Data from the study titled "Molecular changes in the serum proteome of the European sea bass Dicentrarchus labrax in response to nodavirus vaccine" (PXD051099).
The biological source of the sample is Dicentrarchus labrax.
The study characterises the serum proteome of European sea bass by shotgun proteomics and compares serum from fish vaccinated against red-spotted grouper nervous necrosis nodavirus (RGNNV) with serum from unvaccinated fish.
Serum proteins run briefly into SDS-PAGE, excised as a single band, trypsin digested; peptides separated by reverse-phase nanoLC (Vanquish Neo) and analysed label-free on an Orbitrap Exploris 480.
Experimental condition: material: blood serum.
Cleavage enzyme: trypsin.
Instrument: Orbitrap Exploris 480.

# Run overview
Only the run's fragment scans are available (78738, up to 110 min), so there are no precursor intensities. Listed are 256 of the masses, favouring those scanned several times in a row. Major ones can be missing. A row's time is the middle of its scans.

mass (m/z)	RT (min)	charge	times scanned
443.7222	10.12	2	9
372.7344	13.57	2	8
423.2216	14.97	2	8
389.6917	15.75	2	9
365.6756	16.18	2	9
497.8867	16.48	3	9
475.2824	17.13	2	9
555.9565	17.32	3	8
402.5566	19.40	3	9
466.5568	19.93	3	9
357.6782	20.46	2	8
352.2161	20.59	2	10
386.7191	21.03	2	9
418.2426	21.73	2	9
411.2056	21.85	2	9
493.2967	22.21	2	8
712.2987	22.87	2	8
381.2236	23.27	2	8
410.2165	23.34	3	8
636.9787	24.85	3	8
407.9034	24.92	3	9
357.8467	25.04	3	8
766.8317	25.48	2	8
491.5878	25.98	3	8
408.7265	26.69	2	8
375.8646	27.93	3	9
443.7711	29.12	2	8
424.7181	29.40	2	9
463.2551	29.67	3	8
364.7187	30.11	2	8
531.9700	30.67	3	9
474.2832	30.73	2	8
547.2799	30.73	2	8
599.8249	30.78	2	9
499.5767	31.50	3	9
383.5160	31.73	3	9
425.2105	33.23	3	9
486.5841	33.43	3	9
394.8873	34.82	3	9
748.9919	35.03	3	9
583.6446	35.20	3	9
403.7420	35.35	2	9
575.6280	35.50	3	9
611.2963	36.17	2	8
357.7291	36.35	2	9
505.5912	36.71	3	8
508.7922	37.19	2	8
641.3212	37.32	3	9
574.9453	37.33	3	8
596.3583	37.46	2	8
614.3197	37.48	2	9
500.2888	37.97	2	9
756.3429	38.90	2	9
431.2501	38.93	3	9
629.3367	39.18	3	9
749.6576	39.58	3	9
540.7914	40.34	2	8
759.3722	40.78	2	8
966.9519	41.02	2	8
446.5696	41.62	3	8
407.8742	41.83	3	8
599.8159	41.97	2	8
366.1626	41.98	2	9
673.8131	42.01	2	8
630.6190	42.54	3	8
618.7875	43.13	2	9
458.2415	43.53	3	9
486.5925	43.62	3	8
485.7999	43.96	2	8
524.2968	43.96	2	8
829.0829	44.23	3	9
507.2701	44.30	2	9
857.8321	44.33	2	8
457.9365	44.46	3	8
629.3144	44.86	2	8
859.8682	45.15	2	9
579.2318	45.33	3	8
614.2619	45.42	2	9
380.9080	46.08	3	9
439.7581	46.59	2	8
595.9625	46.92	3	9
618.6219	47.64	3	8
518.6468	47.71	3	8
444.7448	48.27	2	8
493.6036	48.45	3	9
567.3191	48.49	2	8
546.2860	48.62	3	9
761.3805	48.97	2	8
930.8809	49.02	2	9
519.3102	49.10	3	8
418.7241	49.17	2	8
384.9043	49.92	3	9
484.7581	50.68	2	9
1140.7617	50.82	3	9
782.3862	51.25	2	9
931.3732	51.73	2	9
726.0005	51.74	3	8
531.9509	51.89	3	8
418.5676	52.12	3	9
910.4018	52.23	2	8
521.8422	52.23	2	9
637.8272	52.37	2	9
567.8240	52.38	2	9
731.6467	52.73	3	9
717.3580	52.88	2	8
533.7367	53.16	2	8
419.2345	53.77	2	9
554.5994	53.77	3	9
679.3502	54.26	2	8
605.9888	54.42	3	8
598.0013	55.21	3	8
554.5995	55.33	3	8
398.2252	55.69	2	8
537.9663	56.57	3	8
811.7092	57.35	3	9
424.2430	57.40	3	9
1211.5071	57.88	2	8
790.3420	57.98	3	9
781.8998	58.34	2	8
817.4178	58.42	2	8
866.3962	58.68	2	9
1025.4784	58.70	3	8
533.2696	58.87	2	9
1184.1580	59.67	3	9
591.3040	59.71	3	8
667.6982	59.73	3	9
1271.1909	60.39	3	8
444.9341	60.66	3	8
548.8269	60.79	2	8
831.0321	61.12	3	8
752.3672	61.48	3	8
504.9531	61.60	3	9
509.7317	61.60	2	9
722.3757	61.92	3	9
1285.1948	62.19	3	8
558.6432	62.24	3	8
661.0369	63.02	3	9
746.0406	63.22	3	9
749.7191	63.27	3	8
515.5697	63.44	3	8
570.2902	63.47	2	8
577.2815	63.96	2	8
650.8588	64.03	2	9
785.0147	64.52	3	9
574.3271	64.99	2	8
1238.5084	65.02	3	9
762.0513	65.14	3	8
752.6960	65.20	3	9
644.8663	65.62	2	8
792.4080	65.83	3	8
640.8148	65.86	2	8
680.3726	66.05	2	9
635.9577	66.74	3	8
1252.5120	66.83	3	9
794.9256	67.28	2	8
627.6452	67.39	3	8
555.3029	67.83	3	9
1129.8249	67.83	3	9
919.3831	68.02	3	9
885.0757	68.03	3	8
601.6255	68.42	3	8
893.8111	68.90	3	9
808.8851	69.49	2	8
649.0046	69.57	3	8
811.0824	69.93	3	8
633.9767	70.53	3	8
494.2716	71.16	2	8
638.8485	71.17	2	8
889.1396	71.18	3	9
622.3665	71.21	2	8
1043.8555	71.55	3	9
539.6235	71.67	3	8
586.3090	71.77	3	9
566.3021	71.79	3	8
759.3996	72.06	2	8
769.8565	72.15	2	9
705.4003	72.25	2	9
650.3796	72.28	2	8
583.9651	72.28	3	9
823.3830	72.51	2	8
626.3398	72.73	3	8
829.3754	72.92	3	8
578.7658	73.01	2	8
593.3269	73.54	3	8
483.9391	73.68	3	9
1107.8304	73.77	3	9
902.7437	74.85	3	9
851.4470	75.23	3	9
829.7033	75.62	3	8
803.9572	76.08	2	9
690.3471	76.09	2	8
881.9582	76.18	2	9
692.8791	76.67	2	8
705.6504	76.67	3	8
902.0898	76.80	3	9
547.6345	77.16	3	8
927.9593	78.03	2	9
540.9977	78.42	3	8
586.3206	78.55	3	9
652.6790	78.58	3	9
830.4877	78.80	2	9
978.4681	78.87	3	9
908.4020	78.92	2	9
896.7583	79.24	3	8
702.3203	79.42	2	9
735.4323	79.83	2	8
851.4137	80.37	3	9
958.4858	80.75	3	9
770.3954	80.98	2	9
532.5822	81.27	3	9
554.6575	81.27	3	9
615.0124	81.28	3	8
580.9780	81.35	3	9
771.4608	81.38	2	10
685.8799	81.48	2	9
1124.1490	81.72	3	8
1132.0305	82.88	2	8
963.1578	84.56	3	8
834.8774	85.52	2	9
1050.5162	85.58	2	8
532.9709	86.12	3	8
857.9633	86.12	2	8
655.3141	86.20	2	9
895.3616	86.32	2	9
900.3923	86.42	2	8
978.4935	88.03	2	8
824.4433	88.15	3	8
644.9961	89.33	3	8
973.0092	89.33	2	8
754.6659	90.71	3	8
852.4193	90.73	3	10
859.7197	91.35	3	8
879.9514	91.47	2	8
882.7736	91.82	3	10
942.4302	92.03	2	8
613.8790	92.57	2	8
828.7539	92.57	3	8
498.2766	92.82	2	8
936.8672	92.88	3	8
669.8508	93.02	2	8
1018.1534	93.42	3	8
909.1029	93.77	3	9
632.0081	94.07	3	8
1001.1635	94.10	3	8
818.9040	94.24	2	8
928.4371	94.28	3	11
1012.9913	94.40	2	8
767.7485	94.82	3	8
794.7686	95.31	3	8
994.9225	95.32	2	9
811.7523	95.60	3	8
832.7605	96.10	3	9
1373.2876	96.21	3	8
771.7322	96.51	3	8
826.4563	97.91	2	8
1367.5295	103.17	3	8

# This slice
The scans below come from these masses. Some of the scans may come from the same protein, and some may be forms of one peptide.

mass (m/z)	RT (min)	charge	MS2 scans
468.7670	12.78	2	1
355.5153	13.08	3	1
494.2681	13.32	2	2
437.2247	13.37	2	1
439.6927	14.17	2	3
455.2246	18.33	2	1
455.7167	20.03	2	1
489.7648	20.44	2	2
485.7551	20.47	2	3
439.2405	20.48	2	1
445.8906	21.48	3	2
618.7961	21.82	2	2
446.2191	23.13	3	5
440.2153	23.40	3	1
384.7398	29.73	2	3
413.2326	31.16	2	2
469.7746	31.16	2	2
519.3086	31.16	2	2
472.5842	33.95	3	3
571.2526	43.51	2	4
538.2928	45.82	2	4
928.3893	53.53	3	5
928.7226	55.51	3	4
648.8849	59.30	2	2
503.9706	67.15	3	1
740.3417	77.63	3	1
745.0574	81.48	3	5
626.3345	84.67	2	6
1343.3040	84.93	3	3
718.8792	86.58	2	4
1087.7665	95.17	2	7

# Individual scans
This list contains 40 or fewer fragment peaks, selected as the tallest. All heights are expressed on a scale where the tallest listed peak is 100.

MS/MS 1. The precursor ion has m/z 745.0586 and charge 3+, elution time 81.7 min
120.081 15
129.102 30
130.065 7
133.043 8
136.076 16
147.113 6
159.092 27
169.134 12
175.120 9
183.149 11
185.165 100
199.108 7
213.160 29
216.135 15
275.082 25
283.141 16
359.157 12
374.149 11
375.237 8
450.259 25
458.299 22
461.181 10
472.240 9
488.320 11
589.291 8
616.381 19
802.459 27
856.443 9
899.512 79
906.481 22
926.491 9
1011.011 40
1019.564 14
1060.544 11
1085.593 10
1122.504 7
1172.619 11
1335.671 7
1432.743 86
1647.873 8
Candidate sequences: {"IVGGC[Carbamidomethyl]VSKPYSWPWQISLR": "99%"}
Protein: Plasminogen (plg, A0A8C4EQB9)
Peak annotations:
185.165 a2
1432.743 y11
899.512 y7
1011.011 y17²⁺
213.160 b2
159.092 W immonium
802.459 y6
450.259 y7²⁺
275.082 int. GGC[Carbamidomethyl]
616.381 y5
136.076 Y immonium
216.135 int. SK
1060.544 y18²⁺
374.149 int. VGGC[Carbamidomethyl]
1172.619 y9
488.320 y4
1085.593 y8
175.120 y1
375.237 y3
133.043 C(cam) immonium
1647.873 y13
Likely co-fragmented peptide: TEQLISMMVPITK (2+, m/z 745.90): y1 147.113, b3 359.157, y4 458.299, b4 472.240, y8 906.481, y9 1019.564

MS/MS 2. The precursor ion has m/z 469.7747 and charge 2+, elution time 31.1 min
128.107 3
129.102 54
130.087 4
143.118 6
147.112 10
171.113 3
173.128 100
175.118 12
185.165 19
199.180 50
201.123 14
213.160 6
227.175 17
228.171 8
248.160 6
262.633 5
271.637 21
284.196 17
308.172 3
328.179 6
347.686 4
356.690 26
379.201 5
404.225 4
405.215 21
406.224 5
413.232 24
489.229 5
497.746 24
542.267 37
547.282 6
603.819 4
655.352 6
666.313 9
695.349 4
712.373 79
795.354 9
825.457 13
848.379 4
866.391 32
Candidate sequences: {"LLGIHTER": "99%"}
Protein: Plasminogen (plg, A0A8C4EQB9)
Peak annotations:
712.373 y6
199.180 a2
542.267 y4
356.690 y6²⁺
413.232 y7²⁺
271.637 y4²⁺
284.196 b3
227.175 b2
825.457 y7
175.118 y1
143.118 int. LG-CO
328.179 y5²⁺
655.352 y5
262.633 y4-H2O²⁺
695.349 y6-NH3
404.225 y7-H2O²⁺
347.686 y6-H2O²⁺
171.113 int. LG
308.172 int. GIH

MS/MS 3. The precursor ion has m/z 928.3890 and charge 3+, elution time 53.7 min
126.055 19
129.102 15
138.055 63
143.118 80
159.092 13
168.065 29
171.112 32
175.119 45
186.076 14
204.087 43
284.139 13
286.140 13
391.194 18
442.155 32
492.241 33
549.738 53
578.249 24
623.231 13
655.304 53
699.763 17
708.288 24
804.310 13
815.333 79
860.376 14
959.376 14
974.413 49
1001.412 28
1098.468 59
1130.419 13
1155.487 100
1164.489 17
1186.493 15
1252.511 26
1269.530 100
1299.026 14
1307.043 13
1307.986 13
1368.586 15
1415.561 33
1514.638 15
Candidate sequences: {"GLDGNSC[Carbamidomethyl]RNPDNDVNGPWC[Carbamidomethyl]YTTDR": "99%"}
Protein: Plasminogen (plg, A0A8C4EQB9)
Peak annotations:
1155.487 y9
1269.530 y10
143.118 a2
815.333 y6
1098.468 y8
549.738 y8²⁺
655.304 y5
974.413 b9
175.119 y1
492.241 y4
1415.561 b13
171.112 b2
442.155 int. PDND
1001.412 y7
1252.511 y10-NH3
708.288 b13²⁺
578.249 y9²⁺
391.194 y3
699.763 b13-NH3²⁺
1514.638 b14
1186.493 b11
1368.586 y11
860.376 b8
286.140 b3
1307.043 y22²⁺
159.092 W immonium
284.139 int. PW

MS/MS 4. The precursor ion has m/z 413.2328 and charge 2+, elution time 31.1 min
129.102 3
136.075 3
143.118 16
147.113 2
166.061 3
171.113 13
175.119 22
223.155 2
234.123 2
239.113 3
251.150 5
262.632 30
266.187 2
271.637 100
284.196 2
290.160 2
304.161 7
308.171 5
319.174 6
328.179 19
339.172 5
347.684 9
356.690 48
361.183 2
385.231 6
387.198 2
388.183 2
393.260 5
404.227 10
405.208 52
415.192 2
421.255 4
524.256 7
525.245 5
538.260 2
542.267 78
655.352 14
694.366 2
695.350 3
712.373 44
Relative to scan 2, the neutral mass is about 113.08 Da lighter. Shared peaks include scan 2's y1, y4, y4²⁺, y5, y5²⁺, y6 and y6²⁺. Moved by the same mass: scan 2's b3 to 171.113 (b2 here).
Candidate sequences: {"LGIHTER": "99%"}
Protein: Plasminogen (plg, A0A8C4EQB9)
Peak annotations:
271.637 y4²⁺
542.267 y4
405.208 y3
356.690 y6²⁺
712.373 y6
262.632 y4-H2O²⁺
175.119 y1
328.179 y5²⁺
143.118 a2
655.352 y5
171.113 b2
404.227 p-H2O²⁺
347.684 y6-H2O²⁺
524.256 y4-H2O
304.161 y2
319.174 y5-H2O²⁺
525.245 y4-NH3
393.260 a4
251.150 int. IH
308.171 int. GIH
421.255 b4
695.350 y6-NH3
239.113 int. HT
266.187 b3-H2O
387.198 y3-H2O
694.366 y6-H2O
223.155 int. IH-CO
388.183 y3-NH3
284.196 b3

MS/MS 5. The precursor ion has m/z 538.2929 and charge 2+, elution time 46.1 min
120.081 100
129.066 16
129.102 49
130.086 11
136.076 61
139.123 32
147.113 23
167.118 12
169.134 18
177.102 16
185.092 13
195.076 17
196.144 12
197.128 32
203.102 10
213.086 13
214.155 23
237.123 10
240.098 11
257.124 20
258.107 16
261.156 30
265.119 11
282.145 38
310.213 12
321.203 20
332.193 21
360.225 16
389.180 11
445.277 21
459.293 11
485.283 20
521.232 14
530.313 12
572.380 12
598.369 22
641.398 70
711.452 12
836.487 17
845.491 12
Candidate sequences: {"ETGFPVIANK": "99%"}
Protein: Plasminogen (plg, A0A8C4EQB9)
Peak annotations:
120.081 F immonium
641.398 y6
129.102 y1-H2O
261.156 y2
147.113 y1
445.277 y4
332.193 y3
321.203 y6²⁺
213.086 b2-H2O
845.491 y8
310.213 int. PVI
130.086 y1-NH3
203.102 a2

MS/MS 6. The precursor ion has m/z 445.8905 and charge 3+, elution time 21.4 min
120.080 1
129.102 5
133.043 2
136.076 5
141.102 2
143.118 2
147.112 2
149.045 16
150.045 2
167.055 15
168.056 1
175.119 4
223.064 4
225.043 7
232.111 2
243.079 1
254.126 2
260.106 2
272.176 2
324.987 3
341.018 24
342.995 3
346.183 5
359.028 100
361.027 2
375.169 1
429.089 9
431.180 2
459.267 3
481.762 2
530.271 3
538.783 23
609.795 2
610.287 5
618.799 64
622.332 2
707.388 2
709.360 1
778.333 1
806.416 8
Candidate sequences: {"VC[Carbamidomethyl]NRPSYLNGR": "99%"}
Protein: Plasminogen (plg, A0A8C4EQB9)
Peak annotations:
618.799 y10²⁺
538.783 y9²⁺
806.416 y7
136.076 Y immonium
346.183 y3
175.119 y1
459.267 y4
530.271 y9-NH3²⁺
133.043 C(cam) immonium
431.180 int. C[Carbamidomethyl]NR
260.106 b2
481.762 y8²⁺
609.795 y10-H2O²⁺
622.332 y5
232.111 a2
709.360 y6

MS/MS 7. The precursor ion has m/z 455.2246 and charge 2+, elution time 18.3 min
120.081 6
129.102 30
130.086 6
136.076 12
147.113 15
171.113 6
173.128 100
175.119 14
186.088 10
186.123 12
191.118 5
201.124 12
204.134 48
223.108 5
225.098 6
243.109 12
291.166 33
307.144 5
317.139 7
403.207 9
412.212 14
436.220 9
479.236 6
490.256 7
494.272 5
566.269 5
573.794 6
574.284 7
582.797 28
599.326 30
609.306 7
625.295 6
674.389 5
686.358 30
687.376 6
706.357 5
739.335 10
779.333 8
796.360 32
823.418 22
Candidate sequences: {"IGNGETYR": "90%"}
Protein: Plasminogen (plg, A0A8C4EQB9)
Peak annotations:
796.360 y7
175.119 y1
136.076 Y immonium
739.335 y6
779.333 y7-NH3
625.295 y5
171.113 b2

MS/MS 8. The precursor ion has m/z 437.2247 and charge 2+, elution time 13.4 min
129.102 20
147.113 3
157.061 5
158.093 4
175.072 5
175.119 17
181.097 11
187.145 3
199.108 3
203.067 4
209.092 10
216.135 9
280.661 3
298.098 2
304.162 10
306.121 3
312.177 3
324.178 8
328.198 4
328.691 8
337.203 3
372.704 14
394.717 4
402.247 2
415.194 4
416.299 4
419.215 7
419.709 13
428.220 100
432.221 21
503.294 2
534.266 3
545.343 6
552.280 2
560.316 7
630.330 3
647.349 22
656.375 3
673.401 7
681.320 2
Candidate sequences: {"EPSKQER": "99%"}
Protein: Plasminogen (plg, A0A8C4EQB9)
Peak annotations:
428.220 p-H2O²⁺
647.349 y5
432.221 y3
175.119 y1
372.704 y6²⁺
304.162 y2
209.092 b2-H2O
216.135 int. SK
324.178 y5²⁺
560.316 y4
415.194 y3-NH3
158.093 y1-NH3
199.108 a2
280.661 y4²⁺
552.280 b5-H2O
681.320 b6-H2O

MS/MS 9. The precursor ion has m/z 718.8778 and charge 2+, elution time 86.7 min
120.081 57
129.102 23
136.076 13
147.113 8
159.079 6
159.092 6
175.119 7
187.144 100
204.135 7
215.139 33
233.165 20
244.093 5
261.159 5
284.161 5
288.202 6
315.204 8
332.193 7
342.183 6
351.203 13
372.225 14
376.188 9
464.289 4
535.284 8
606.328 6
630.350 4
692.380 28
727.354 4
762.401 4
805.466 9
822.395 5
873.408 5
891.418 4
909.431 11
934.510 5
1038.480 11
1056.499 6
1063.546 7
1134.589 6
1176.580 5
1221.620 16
Candidate sequences: {"FIDWIDTTIKAN": "90%"}
Protein: Plasminogen (plg, A0A8C4EQB9)
Peak annotations:
120.081 F immonium
233.165 a2
376.188 b3
332.193 y3
159.092 W immonium
261.159 b2
873.408 b7-H2O
1176.580 y10
762.401 y7
891.418 b7
630.350 y6-NH3

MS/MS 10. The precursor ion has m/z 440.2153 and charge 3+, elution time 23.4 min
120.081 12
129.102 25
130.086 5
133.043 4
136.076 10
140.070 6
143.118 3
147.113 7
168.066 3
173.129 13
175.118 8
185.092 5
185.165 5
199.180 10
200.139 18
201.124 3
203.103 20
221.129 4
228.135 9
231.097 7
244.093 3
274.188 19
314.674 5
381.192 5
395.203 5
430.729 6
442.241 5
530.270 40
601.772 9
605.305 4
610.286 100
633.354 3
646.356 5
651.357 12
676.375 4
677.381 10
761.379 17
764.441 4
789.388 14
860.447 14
Compared with scan 6, this peptide measures about 17.03 Da lighter. Recurring here: that scan's y1. Moved by the same mass, divided by the ion's charge: that scan's y4 to 442.241, y5 to 605.305, y7 to 789.388, y9²⁺ to 530.270, y10²⁺ to 610.286.
Candidate sequences: {"VC[Carbamidomethyl]NRPSYLN[Ammonia-loss]GR": "70%"}
Protein: Plasminogen (plg, A0A8C4EQB9), if the peptide is right
Peak annotations:
610.286 y10²⁺
530.270 y9²⁺
789.388 y7
136.076 Y immonium
601.772 y10-NH3²⁺
175.118 y1
185.092 int. PS
395.203 y7²⁺
442.241 y4
133.043 C(cam) immonium
605.305 y5

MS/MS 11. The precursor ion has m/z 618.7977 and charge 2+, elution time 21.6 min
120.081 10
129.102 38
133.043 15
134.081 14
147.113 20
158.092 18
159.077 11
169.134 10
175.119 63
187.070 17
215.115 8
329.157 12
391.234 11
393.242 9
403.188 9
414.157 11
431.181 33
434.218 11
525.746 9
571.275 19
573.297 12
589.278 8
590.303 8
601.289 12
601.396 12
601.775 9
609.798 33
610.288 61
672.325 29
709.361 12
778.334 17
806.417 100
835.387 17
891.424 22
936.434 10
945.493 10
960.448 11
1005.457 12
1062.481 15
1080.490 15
Relative to scan 6, the neutral mass is about 99.07 Da lighter. Shared peaks include scan 6's y1, y6 and y7.
Candidate sequences: {"C[Carbamidomethyl]NRPSYLNGR": "99%"}
Protein: Plasminogen (plg, A0A8C4EQB9)
Peak annotations:
806.417 y7
175.119 y1
610.288 p-NH3²⁺
431.181 b3
609.798 p-H2O²⁺
891.424 b7
158.092 y1-NH3
778.334 b6
1062.481 b9
133.043 a1
329.157 y3-NH3
1005.457 b8
709.361 y6
414.157 b3-NH3
945.493 y8-NH3
403.188 a3
215.115 y2-NH3

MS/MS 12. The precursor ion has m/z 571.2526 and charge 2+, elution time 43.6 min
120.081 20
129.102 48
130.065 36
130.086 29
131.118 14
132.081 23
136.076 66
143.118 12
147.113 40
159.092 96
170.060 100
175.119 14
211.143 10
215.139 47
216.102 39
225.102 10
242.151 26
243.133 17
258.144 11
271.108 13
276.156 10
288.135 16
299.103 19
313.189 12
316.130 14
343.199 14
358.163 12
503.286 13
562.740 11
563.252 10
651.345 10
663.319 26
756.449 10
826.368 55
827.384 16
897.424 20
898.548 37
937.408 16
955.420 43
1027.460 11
Candidate sequences: {"WEYC[Carbamidomethyl]NLEK": "99%"}
Protein: Plasminogen (plg, A0A8C4EQB9)
Peak annotations:
159.092 W immonium
136.076 Y immonium
129.102 y1-H2O
215.139 int. LE-CO
955.420 y7
147.113 y1
130.086 y1-NH3
663.319 y5
243.133 int. LE
288.135 a2
937.408 y7-H2O
316.130 b2
503.286 y4
562.740 p-NH3²⁺
258.144 y2-H2O
276.156 y2

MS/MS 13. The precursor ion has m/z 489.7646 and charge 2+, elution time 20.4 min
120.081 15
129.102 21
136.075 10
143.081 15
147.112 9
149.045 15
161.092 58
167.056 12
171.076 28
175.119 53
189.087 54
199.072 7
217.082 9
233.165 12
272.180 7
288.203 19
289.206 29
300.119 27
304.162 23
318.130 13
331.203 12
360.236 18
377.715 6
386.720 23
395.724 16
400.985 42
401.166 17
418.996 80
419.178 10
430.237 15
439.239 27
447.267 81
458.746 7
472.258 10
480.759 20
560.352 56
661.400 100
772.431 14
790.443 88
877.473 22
Candidate sequences: {"TSETISGKR": "99%"}
Protein: Plasminogen (plg, A0A8C4EQB9)
Peak annotations:
661.400 y6
790.443 y7
447.267 y4
161.092 a2
560.352 y5
189.087 b2
175.119 y1
171.076 b2-H2O
439.239 y8²⁺
300.119 b3-H2O
386.720 y7-H2O²⁺
877.473 y8
480.759 p-H2O²⁺
360.236 y3
401.166 b4-H2O
395.724 y7²⁺
430.237 y4-NH3
772.431 y7-H2O
318.130 b3
331.203 y6²⁺
419.178 b4
217.082 int. SE
199.072 int. SE-H2O

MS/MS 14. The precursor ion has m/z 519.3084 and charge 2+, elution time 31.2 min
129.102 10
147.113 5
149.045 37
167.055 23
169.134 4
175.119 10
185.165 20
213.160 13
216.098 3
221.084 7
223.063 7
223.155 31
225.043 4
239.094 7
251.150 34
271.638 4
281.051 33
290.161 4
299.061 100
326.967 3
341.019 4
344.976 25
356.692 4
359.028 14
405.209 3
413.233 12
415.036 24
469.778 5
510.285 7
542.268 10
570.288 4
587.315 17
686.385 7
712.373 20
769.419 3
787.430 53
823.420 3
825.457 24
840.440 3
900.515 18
Compared with scan 2, this peptide measures about 99.07 Da heavier. Recurring here: that scan's y1, y4, y4²⁺, y6, y6²⁺, y7 and y7²⁺.
Candidate sequences: {"VLLGIHTER": "99%"}
Protein: Plasminogen (plg, A0A8C4EQB9)
Peak annotations:
825.457 y7
712.373 y6
185.165 a2
213.160 b2
413.233 y7²⁺
542.268 y4
175.119 y1
469.778 y8²⁺
271.638 y4²⁺
356.692 y6²⁺
405.209 y3
Likely co-fragmented peptide: HLTVPVSER (2+, m/z 519.29): b2 251.150, y5 587.315, y6 686.385, y7 787.430, y8 900.515

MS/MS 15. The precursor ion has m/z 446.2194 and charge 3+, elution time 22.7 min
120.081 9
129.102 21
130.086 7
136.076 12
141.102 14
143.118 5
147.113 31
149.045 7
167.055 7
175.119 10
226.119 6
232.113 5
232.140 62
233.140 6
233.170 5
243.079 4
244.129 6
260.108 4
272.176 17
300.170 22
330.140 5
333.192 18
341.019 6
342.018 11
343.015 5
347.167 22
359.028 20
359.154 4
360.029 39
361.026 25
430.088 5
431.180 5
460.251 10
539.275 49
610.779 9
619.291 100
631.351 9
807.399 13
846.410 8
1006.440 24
Against scan 6, the neutral mass is about 0.99 Da heavier. Recurring here: that scan's b2 and y1. Moved by the same mass, divided by the ion's charge: that scan's y3 to 347.167, y4 to 460.251, y7 to 807.399, y9²⁺ to 539.275, y10²⁺ to 619.291.
Candidate sequences: {"VC[Carbamidomethyl]NRPSYLN[Deamidated]GR": "99%"}
Protein: Plasminogen (plg, A0A8C4EQB9)
Peak annotations:
619.291 y10²⁺
232.140 y2
539.275 y9²⁺
347.167 y3
807.399 y7
136.076 Y immonium
460.251 y4
175.119 y1
610.779 y10-NH3²⁺
330.140 y3-NH3
431.180 int. C[Carbamidomethyl]NR
232.113 a2
260.108 b2

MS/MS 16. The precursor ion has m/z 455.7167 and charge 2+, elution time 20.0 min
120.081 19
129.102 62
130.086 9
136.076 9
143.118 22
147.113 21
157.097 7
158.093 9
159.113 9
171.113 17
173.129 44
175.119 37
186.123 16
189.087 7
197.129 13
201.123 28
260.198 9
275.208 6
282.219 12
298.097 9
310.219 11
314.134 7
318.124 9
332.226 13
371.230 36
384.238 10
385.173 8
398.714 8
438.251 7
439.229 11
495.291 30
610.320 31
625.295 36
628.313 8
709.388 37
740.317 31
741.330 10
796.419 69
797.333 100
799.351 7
Against scan 7, this peptide measures about 0.98 Da heavier. Recurring here: scan 7's b2, y1 and y5. Moved by the same mass: scan 7's y6 to 740.317, y7 to 797.333.
Candidate sequences: {"IGN[Deamidated]GETYR": "99%"}
Protein: Plasminogen (plg, A0A8C4EQB9)
Peak annotations:
797.333 y7
175.119 y1
625.295 y5
740.317 y6
143.118 a2
171.113 b2
439.229 y3
158.093 y1-NH3
136.076 Y immonium

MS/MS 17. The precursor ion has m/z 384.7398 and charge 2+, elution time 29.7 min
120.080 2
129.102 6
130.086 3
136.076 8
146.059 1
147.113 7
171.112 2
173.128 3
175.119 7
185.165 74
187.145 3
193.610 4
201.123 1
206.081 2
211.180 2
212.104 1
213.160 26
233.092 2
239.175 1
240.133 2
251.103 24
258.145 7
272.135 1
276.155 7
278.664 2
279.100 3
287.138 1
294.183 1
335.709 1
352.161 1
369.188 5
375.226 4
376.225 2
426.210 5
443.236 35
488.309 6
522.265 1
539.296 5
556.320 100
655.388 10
Candidate sequences: {"LVLGPNR": "95%"}
Protein: Plasminogen (plg, A0A8C4EQB9)
Peak annotations:
556.320 y5
185.165 a2
443.236 y4
213.160 b2
655.388 y6
175.119 y1
539.296 y5-NH3
426.210 y4-NH3
369.188 y3-NH3
376.225 p-NH3²⁺
278.664 y5²⁺
171.112 int. LG
272.135 y2-NH3
212.104 int. PN

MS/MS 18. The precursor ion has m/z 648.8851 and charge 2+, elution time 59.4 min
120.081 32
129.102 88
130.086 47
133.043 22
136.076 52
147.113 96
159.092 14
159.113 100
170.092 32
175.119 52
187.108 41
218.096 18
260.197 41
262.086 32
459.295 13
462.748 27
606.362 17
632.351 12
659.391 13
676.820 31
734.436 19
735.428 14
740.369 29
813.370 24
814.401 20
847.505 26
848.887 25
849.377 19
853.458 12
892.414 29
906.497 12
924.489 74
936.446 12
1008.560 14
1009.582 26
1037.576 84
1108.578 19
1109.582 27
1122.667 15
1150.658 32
Candidate sequences: {"LGPNRSDIALLK": "90%"}
Protein: Plasminogen (plg, A0A8C4EQB9)
Peak annotations:
147.113 y1
129.102 y1-H2O
1037.576 b10
924.489 b9
130.086 y1-NH3
260.197 y2
1150.658 b11
740.369 b7
462.748 b9²⁺
1009.582 a10
1122.667 a11
853.458 b8

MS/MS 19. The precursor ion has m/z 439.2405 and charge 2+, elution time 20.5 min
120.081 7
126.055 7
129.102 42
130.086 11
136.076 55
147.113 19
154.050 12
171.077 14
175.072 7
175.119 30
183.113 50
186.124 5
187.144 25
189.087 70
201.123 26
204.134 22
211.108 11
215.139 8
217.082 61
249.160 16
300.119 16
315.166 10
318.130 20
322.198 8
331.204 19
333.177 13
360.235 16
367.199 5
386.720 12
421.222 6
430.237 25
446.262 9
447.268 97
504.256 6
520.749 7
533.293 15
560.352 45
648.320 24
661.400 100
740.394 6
Compared with scan 13, this peptide measures about 101.05 Da lighter. The peaks in common include scan 13's y1, y3, y4, y5, y6 and y6²⁺. Shifted by that mass: scan 13's b3 to 217.082 (b2 here), b4 to 318.130 (b3 here).
Candidate sequences: {"SETISGKR": "99%"}
Protein: Plasminogen (plg, A0A8C4EQB9)
Peak annotations:
661.400 y6
447.268 y4
189.087 a2
217.082 b2
183.113 int. IS-H2O
560.352 y5
175.119 y1
201.123 int. IS
187.144 int. TI-CO
430.237 p-H2O²⁺
318.130 b3
331.204 y6²⁺
360.235 y3
300.119 b3-H2O
386.720 y7-H2O²⁺
215.139 int. TI
322.198 y6-H2O²⁺
186.124 int. GK

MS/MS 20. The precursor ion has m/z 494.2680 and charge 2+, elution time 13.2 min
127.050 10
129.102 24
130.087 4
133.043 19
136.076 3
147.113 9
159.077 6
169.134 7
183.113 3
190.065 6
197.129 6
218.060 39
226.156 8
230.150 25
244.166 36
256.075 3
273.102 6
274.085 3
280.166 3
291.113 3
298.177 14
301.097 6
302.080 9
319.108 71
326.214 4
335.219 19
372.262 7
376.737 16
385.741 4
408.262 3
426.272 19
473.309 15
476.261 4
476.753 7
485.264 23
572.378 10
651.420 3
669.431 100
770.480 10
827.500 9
Candidate sequences: {"C[Carbamidomethyl]GTPVTKPK": "99%"}
Protein: Plasminogen (plg, A0A8C4EQB9)
Peak annotations:
669.431 y6
319.108 b3
218.060 b2
244.166 y2
230.150 int. TK
129.102 y1-H2O
485.264 p-H2O²⁺
335.219 y6²⁺
426.272 int. PVTK
133.043 a1
376.737 y7-H2O²⁺
473.309 y4
298.177 int. TPV
770.480 y7
572.378 y5
827.500 y8
147.113 y1
226.156 y2-H2O
169.134 int. PV-CO
372.262 y3
301.097 b3-H2O
190.065 a2
159.077 int. GT
197.129 int. PV
385.741 y7²⁺
326.214 y6-H2O²⁺
130.087 y1-NH3
280.166 int. TPV-H2O
291.113 a3
651.420 y6-H2O

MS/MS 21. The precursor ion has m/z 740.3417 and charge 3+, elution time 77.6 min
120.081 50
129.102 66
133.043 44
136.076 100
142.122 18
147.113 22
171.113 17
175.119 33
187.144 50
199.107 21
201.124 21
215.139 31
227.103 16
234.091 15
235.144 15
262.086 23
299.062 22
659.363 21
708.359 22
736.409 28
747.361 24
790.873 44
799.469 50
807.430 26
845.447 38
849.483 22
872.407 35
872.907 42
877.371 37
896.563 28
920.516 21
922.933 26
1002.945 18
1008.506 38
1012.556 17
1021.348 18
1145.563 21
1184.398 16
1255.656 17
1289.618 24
Candidate sequences: {"LTC[Carbamidomethyl]TYSGFGSHYWNAWIR": "99%"}
Protein: Ig-like domain-containing protein (A0A8P4KIB2)
Peak annotations:
136.076 Y immonium
120.081 F immonium
187.144 a2
133.043 C(cam) immonium
790.873 y13²⁺
872.907 y14²⁺+i
845.447 y6
1008.506 y7
872.407 y14²⁺
175.119 y1
215.139 b2
922.933 y15²⁺
747.361 y12²⁺
1289.618 y10
262.086 int. TC[Carbamidomethyl]
1145.563 y8
659.363 y5
1002.945 y16²⁺
234.091 int. TC[Carbamidomethyl]-CO

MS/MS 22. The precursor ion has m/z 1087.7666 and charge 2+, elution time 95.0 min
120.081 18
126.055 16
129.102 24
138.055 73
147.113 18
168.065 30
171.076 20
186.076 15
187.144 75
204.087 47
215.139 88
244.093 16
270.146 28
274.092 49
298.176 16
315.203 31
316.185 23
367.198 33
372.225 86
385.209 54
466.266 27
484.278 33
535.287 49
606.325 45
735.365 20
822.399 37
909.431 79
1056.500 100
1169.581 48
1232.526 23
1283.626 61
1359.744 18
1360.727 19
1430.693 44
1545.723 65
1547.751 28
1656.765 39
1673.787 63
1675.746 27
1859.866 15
Candidate sequences: no peptide assigned
Some peaks fit a peptide that may have been co-isolated: TLTSVQDFNLFSSEAYGPAK (2+, m/z 1088.04): y1 147.113, b2 215.139, y3 315.203, b3 316.185, y4 372.225, y5 535.287, y6 606.325, y7 735.365, y8 822.399, y9 909.431, y10 1056.500, y11 1169.581, y12 1283.626, y13 1430.693, y14 1545.723, y15 1673.787

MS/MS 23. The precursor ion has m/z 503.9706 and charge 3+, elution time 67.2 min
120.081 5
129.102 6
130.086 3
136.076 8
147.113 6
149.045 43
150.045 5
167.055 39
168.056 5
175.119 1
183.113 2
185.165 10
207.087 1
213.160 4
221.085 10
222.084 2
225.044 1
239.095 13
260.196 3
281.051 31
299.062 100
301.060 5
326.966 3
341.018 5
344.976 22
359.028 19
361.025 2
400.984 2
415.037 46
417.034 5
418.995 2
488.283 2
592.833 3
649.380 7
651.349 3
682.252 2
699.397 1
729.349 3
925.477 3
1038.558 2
Candidate sequences: {"LVLGPN[Deamidated]RSDIALLK": "50%"}
Protein: Plasminogen (plg, A0A8C4EQB9), if the peptide is right
Peak annotations:
185.165 a2
649.380 y12²⁺
129.102 y1-H2O
147.113 y1
213.160 b2
130.086 y1-NH3
592.833 y11²⁺
260.196 y2

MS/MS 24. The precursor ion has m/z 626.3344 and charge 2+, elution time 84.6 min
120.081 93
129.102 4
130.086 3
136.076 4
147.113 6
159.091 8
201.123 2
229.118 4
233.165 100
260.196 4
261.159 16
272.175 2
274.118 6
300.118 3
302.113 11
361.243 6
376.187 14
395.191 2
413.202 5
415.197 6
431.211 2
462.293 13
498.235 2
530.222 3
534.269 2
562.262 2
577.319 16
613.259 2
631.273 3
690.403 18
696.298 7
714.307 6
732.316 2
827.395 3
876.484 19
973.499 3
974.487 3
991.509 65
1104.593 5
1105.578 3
Compared with scan 9, this peptide measures about 185.09 Da lighter. Shared peaks include that scan's b2 and b3. Shifted by that mass: scan 9's y7 to 577.319 (y5 here), y10 to 991.509 (y8 here).
Candidate sequences: {"FIDWIDTTIK": "99%"}
Protein: Plasminogen (plg, A0A8C4EQB9)
Peak annotations:
233.165 a2
120.081 F immonium
991.509 y8
876.484 y7
690.403 y6
577.319 y5
261.159 b2
376.187 b3
462.293 y4
302.113 int. DW
159.091 W immonium
415.197 int. IDW
274.118 int. DW-CO
147.113 y1
361.243 y3
1104.593 y9
260.196 y2
129.102 y1-H2O
229.118 int. ID
530.222 int. DWID
130.086 y1-NH3
974.487 y8-NH3
973.499 y8-H2O
431.211 int. IDTT
534.269 a4
562.262 b4
201.123 int. ID-CO

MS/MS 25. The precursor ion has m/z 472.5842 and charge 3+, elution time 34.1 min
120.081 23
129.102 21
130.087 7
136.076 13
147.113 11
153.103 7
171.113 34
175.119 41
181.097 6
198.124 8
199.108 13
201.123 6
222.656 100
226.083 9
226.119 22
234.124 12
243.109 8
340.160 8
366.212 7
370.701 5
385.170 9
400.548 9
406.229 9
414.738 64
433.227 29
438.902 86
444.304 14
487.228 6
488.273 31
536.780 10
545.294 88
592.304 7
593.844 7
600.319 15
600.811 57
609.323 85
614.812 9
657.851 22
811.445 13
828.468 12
Candidate sequences: {"TPQNFPTADLRR": "99%"}
Protein: Plasminogen (plg, A0A8C4EQB9)
Peak annotations:
222.656 y3²⁺
545.294 y9²⁺
438.902 y11³⁺
609.323 y10²⁺
414.738 y7²⁺
600.811 y10-NH3²⁺
175.119 y1
171.113 a2
488.273 y8²⁺
120.081 F immonium
226.119 int. PQ
657.851 y11²⁺
600.319 y10-H2O²⁺
444.304 y3
811.445 y7-NH3
199.108 b2
828.468 y7
536.780 y9-NH3²⁺
385.170 int. PTAD
406.229 y7-NH3²⁺
243.109 int. QN
198.124 int. PQ-CO
340.160 int. PQN
366.212 y6²⁺
487.228 int. PQNF
181.097 b2-H2O

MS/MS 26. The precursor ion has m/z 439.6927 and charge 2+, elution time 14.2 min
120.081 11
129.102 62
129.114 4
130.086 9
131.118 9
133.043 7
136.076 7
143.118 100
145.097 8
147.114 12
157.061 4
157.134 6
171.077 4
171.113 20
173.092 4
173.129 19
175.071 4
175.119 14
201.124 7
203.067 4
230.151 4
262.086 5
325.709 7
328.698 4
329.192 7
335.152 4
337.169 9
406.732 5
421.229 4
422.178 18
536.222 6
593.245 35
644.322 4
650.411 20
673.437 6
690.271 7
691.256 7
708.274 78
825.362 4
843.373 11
Candidate sequences: {"GLDGNSC[Carbamidomethyl]R": "99%"}
Protein: Plasminogen (plg, A0A8C4EQB9)
Peak annotations:
143.118 a2
708.274 y6
593.245 y5
171.113 b2
422.178 y3
175.119 y1
133.043 C(cam) immonium
691.256 y6-NH3
690.271 y6-H2O
536.222 y4
129.114 R immonium
335.152 y2

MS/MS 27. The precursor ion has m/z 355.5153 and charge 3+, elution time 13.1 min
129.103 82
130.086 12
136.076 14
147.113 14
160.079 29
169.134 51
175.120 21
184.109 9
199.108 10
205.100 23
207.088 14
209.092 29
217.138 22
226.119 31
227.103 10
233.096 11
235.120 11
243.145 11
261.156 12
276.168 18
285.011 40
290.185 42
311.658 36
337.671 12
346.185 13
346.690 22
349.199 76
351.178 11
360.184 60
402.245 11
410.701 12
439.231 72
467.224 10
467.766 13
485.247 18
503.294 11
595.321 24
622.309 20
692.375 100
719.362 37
Candidate sequences: {"LMTPHSHNK": "99%"}
Protein: Plasminogen (plg, A0A8C4EQB9)
Peak annotations:
129.103 y1-H2O
360.184 y6²⁺
719.362 y6
311.658 y5²⁺
217.138 a2
622.309 y5
485.247 y4
147.113 y1
346.185 b3
261.156 y2
130.086 y1-NH3
410.701 y7²⁺
351.178 y6-H2O²⁺
243.145 y2-H2O
467.224 y8-H2O²⁺

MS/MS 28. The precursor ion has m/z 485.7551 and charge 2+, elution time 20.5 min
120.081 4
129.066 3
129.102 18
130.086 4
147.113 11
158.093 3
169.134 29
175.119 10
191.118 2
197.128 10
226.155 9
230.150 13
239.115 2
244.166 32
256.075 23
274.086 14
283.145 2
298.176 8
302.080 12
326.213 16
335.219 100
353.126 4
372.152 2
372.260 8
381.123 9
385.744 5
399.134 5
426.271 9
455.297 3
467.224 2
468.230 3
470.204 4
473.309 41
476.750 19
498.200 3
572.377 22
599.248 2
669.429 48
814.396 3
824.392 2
Compared with scan 20, this peptide measures about 17.03 Da lighter. Shared peaks include that scan's y1, y2, y3, y4, y5, y6, y6²⁺ and y7²⁺. Moved by the same mass: scan 20's b3 to 302.080.
Candidate sequences: {"C[Pyro-carbamidomethyl]GTPVTKPK": "75%"}
Protein: Plasminogen (plg, A0A8C4EQB9), if the peptide is right
Peak annotations:
335.219 y6²⁺
669.429 y6
473.309 y4
244.166 y2
169.134 int. PV-CO
572.377 y5
476.750 p-H2O²⁺
129.102 y1-H2O
326.213 y6-H2O²⁺
274.086 a3
230.150 int. TK
302.080 b3
147.113 y1
197.128 int. PV
381.123 b4-H2O
226.155 y2-H2O
426.271 int. PVTK
298.176 int. TPV
372.260 y3
385.744 y7²⁺
399.134 b4
130.086 y1-NH3
470.204 a5
455.297 y4-H2O
498.200 b5
824.392 b8
599.248 b6

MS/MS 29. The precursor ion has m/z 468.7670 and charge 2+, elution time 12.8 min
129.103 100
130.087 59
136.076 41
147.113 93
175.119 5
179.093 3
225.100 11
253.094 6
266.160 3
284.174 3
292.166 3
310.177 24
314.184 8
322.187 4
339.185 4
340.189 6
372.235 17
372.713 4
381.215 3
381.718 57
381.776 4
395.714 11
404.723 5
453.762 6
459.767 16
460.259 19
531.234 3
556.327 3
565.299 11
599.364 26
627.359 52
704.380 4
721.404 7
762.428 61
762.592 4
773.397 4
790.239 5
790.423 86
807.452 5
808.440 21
Candidate sequences: {"SKRPSAYK": "95%"}
Protein: Plasminogen (plg, A0A8C4EQB9)
Peak annotations:
129.103 y1-H2O
147.113 y1
790.423 b7
762.428 a7
130.087 y1-NH3
627.359 b6
136.076 Y immonium
599.364 a6
310.177 y2
460.259 p-NH3²⁺
372.235 b3
459.767 p-H2O²⁺
395.714 b7²⁺
565.299 y5
314.184 b6²⁺
721.404 y6
704.380 y6-NH3
773.397 b7-NH3
556.327 b5
381.215 y3
292.166 y2-H2O

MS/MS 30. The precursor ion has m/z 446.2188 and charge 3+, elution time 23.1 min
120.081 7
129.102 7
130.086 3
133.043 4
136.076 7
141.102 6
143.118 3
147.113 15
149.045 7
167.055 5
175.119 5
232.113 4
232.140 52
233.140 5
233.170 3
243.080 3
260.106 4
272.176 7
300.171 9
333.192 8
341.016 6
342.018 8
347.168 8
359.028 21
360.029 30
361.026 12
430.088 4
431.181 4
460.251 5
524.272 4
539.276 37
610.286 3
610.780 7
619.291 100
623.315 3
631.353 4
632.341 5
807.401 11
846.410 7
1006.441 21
The same precursor as scan 15 and at about the same time. Recurring here: scan 15's b2, y1, y2, y3, y4, y7, y9²⁺ and y10²⁺.
Candidate sequences: {"VC[Carbamidomethyl]NRPSYLN[Deamidated]GR": "99%"}
Protein: Plasminogen (plg, A0A8C4EQB9)
Peak annotations:
619.291 y10²⁺
232.140 y2
539.276 y9²⁺
807.401 y7
347.168 y3
610.780 y10-NH3²⁺
136.076 Y immonium
460.251 y4
175.119 y1
133.043 C(cam) immonium
431.181 int. C[Carbamidomethyl]NR
260.106 b2
232.113 a2
623.315 y5

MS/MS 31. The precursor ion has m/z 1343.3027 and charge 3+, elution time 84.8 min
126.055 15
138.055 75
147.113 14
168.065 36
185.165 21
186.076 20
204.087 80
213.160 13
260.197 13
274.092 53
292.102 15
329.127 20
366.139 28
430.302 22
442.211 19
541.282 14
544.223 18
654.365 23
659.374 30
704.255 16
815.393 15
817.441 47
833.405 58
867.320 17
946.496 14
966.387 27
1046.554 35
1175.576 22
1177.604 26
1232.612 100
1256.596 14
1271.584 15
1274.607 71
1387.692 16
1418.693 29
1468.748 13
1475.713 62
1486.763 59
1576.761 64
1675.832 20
Candidate sequences: {"VLPAC[Carbamidomethyl]LPEKDYTVPSETEC[Carbamidomethyl]YVTGWGETQGTGGDGLLK": "90%"}
Protein: Plasminogen (plg, A0A8C4EQB9)
Peak annotations:
1232.612 y13
1576.761 y16
1475.713 y15
1486.763 b13
817.441 y9
1046.554 y11
659.374 y7
1418.693 y14
654.365 b6
430.302 y4
185.165 a2
329.127 int. PAC[Carbamidomethyl]
1675.832 y17
442.211 int. LPAC[Carbamidomethyl]
544.223 int. PSETE
704.255 int. PSETEC[Carbamidomethyl]
1387.692 b12
1271.584 y24²⁺
147.113 y1
541.282 b5
260.197 y2
213.160 b2
1468.748 b13-H2O

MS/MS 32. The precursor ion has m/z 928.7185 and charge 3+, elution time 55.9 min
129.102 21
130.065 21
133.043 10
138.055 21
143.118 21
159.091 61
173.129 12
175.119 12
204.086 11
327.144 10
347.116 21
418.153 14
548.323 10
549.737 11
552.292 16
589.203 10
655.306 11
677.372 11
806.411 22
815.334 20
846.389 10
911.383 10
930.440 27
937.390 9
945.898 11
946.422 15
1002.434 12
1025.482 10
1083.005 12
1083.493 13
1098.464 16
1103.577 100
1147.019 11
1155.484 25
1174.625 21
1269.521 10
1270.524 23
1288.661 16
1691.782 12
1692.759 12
Compared with scan 3, this peptide measures about 0.99 Da heavier. Recurring here: that scan's y1, y5, y6, y8, y8²⁺ and y9. Moved by the same mass: scan 3's y10 to 1270.524.
Candidate sequences: {"GLDGNSC[Carbamidomethyl]RNPDNDVN[Deamidated]GPWC[Carbamidomethyl]YTTDR": "55%", "GLDGNSC[Carbamidomethyl]RNPDN[Deamidated]DVNGPWC[Carbamidomethyl]YTTDR": "10%", "GLDGN[Deamidated]SC[Carbamidomethyl]RNPDNDVNGPWC[Carbamidomethyl]YTTDR": "5%", "GLDGNSC[Carbamidomethyl]RN[Deamidated]PDNDVNGPWC[Carbamidomethyl]YTTDR": "5%"}
Protein: Plasminogen (plg, A0A8C4EQB9), if the peptide is right
Peak annotations for the leading candidate:
159.091 W immonium
1155.484 y9
1270.524 y10
143.118 a2
815.334 y6
1098.464 y8
175.119 y1
549.737 y8²⁺
655.306 y5
133.043 C(cam) immonium

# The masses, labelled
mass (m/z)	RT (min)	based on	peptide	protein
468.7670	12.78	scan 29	SKRPSAYK	plg
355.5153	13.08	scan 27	LMTPHSHNK	plg
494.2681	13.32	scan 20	C[Carbamidomethyl]GTPVTKPK	plg
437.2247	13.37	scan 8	EPSKQER	plg
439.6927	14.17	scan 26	GLDGNSC[Carbamidomethyl]R	plg
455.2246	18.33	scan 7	IGNGETYR	plg
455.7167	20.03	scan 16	IGN[Deamidated]GETYR	plg
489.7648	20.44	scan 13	TSETISGKR	plg
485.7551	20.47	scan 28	C[Pyro-carbamidomethyl]GTPVTKPK (uncertain)	plg, if the peptide is right
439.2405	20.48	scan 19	SETISGKR	plg
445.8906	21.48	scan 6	VC[Carbamidomethyl]NRPSYLNGR	plg
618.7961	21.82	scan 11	C[Carbamidomethyl]NRPSYLNGR	plg
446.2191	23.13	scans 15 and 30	VC[Carbamidomethyl]NRPSYLN[Deamidated]GR	plg
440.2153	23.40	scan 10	VC[Carbamidomethyl]NRPSYLN[Ammonia-loss]GR (uncertain)	plg, if the peptide is right
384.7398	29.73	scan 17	LVLGPNR	plg
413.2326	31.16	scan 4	LGIHTER	plg
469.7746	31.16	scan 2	LLGIHTER	plg
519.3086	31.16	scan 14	VLLGIHTER	plg
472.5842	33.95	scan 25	TPQNFPTADLRR	plg
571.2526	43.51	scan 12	WEYC[Carbamidomethyl]NLEK	plg
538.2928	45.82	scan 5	ETGFPVIANK	plg
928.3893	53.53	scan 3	GLDGNSC[Carbamidomethyl]RNPDNDVNGPWC[Carbamidomethyl]YTTDR	plg
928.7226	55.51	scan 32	GLDGNSC[Carbamidomethyl]RNPDNDVN[Deamidated]GPWC[Carbamidomethyl]YTTDR (uncertain)	plg, if the peptide is right
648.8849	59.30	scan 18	LGPNRSDIALLK	plg
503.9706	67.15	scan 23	LVLGPN[Deamidated]RSDIALLK (uncertain)	plg, if the peptide is right
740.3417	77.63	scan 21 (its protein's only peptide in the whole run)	LTC[Carbamidomethyl]TYSGFGSHYWNAWIR	Ig-like domain-containing protein (A0A8P4KIB2) (rests on one peptide)
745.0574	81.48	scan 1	IVGGC[Carbamidomethyl]VSKPYSWPWQISLR	plg
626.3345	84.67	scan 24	FIDWIDTTIK	plg
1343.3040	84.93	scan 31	VLPAC[Carbamidomethyl]LPEKDYTVPSETEC[Carbamidomethyl]YVTGWGETQGTGGDGLLK	plg
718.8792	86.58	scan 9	FIDWIDTTIKAN	plg
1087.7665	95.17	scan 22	no label	-

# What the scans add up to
- Scans 1, 2, 3, 4, 5, 6, 7, 8, 9, 11, 12, 13, 14, 15, 16, 17, 18, 19, 20, 24, 25, 26, 27, 29, 30 and 31: 23 peptides of Plasminogen (plg, A0A8C4EQB9). These scans cover residues 378-386, 392-412, 435-442, 480-487, 522-545, 562-570, 576-594, 622-638, 641-647, 652-665, 676-733 and 794-805 of its 805 residues. Scans 10, 23, 28 and 32 may belong here too.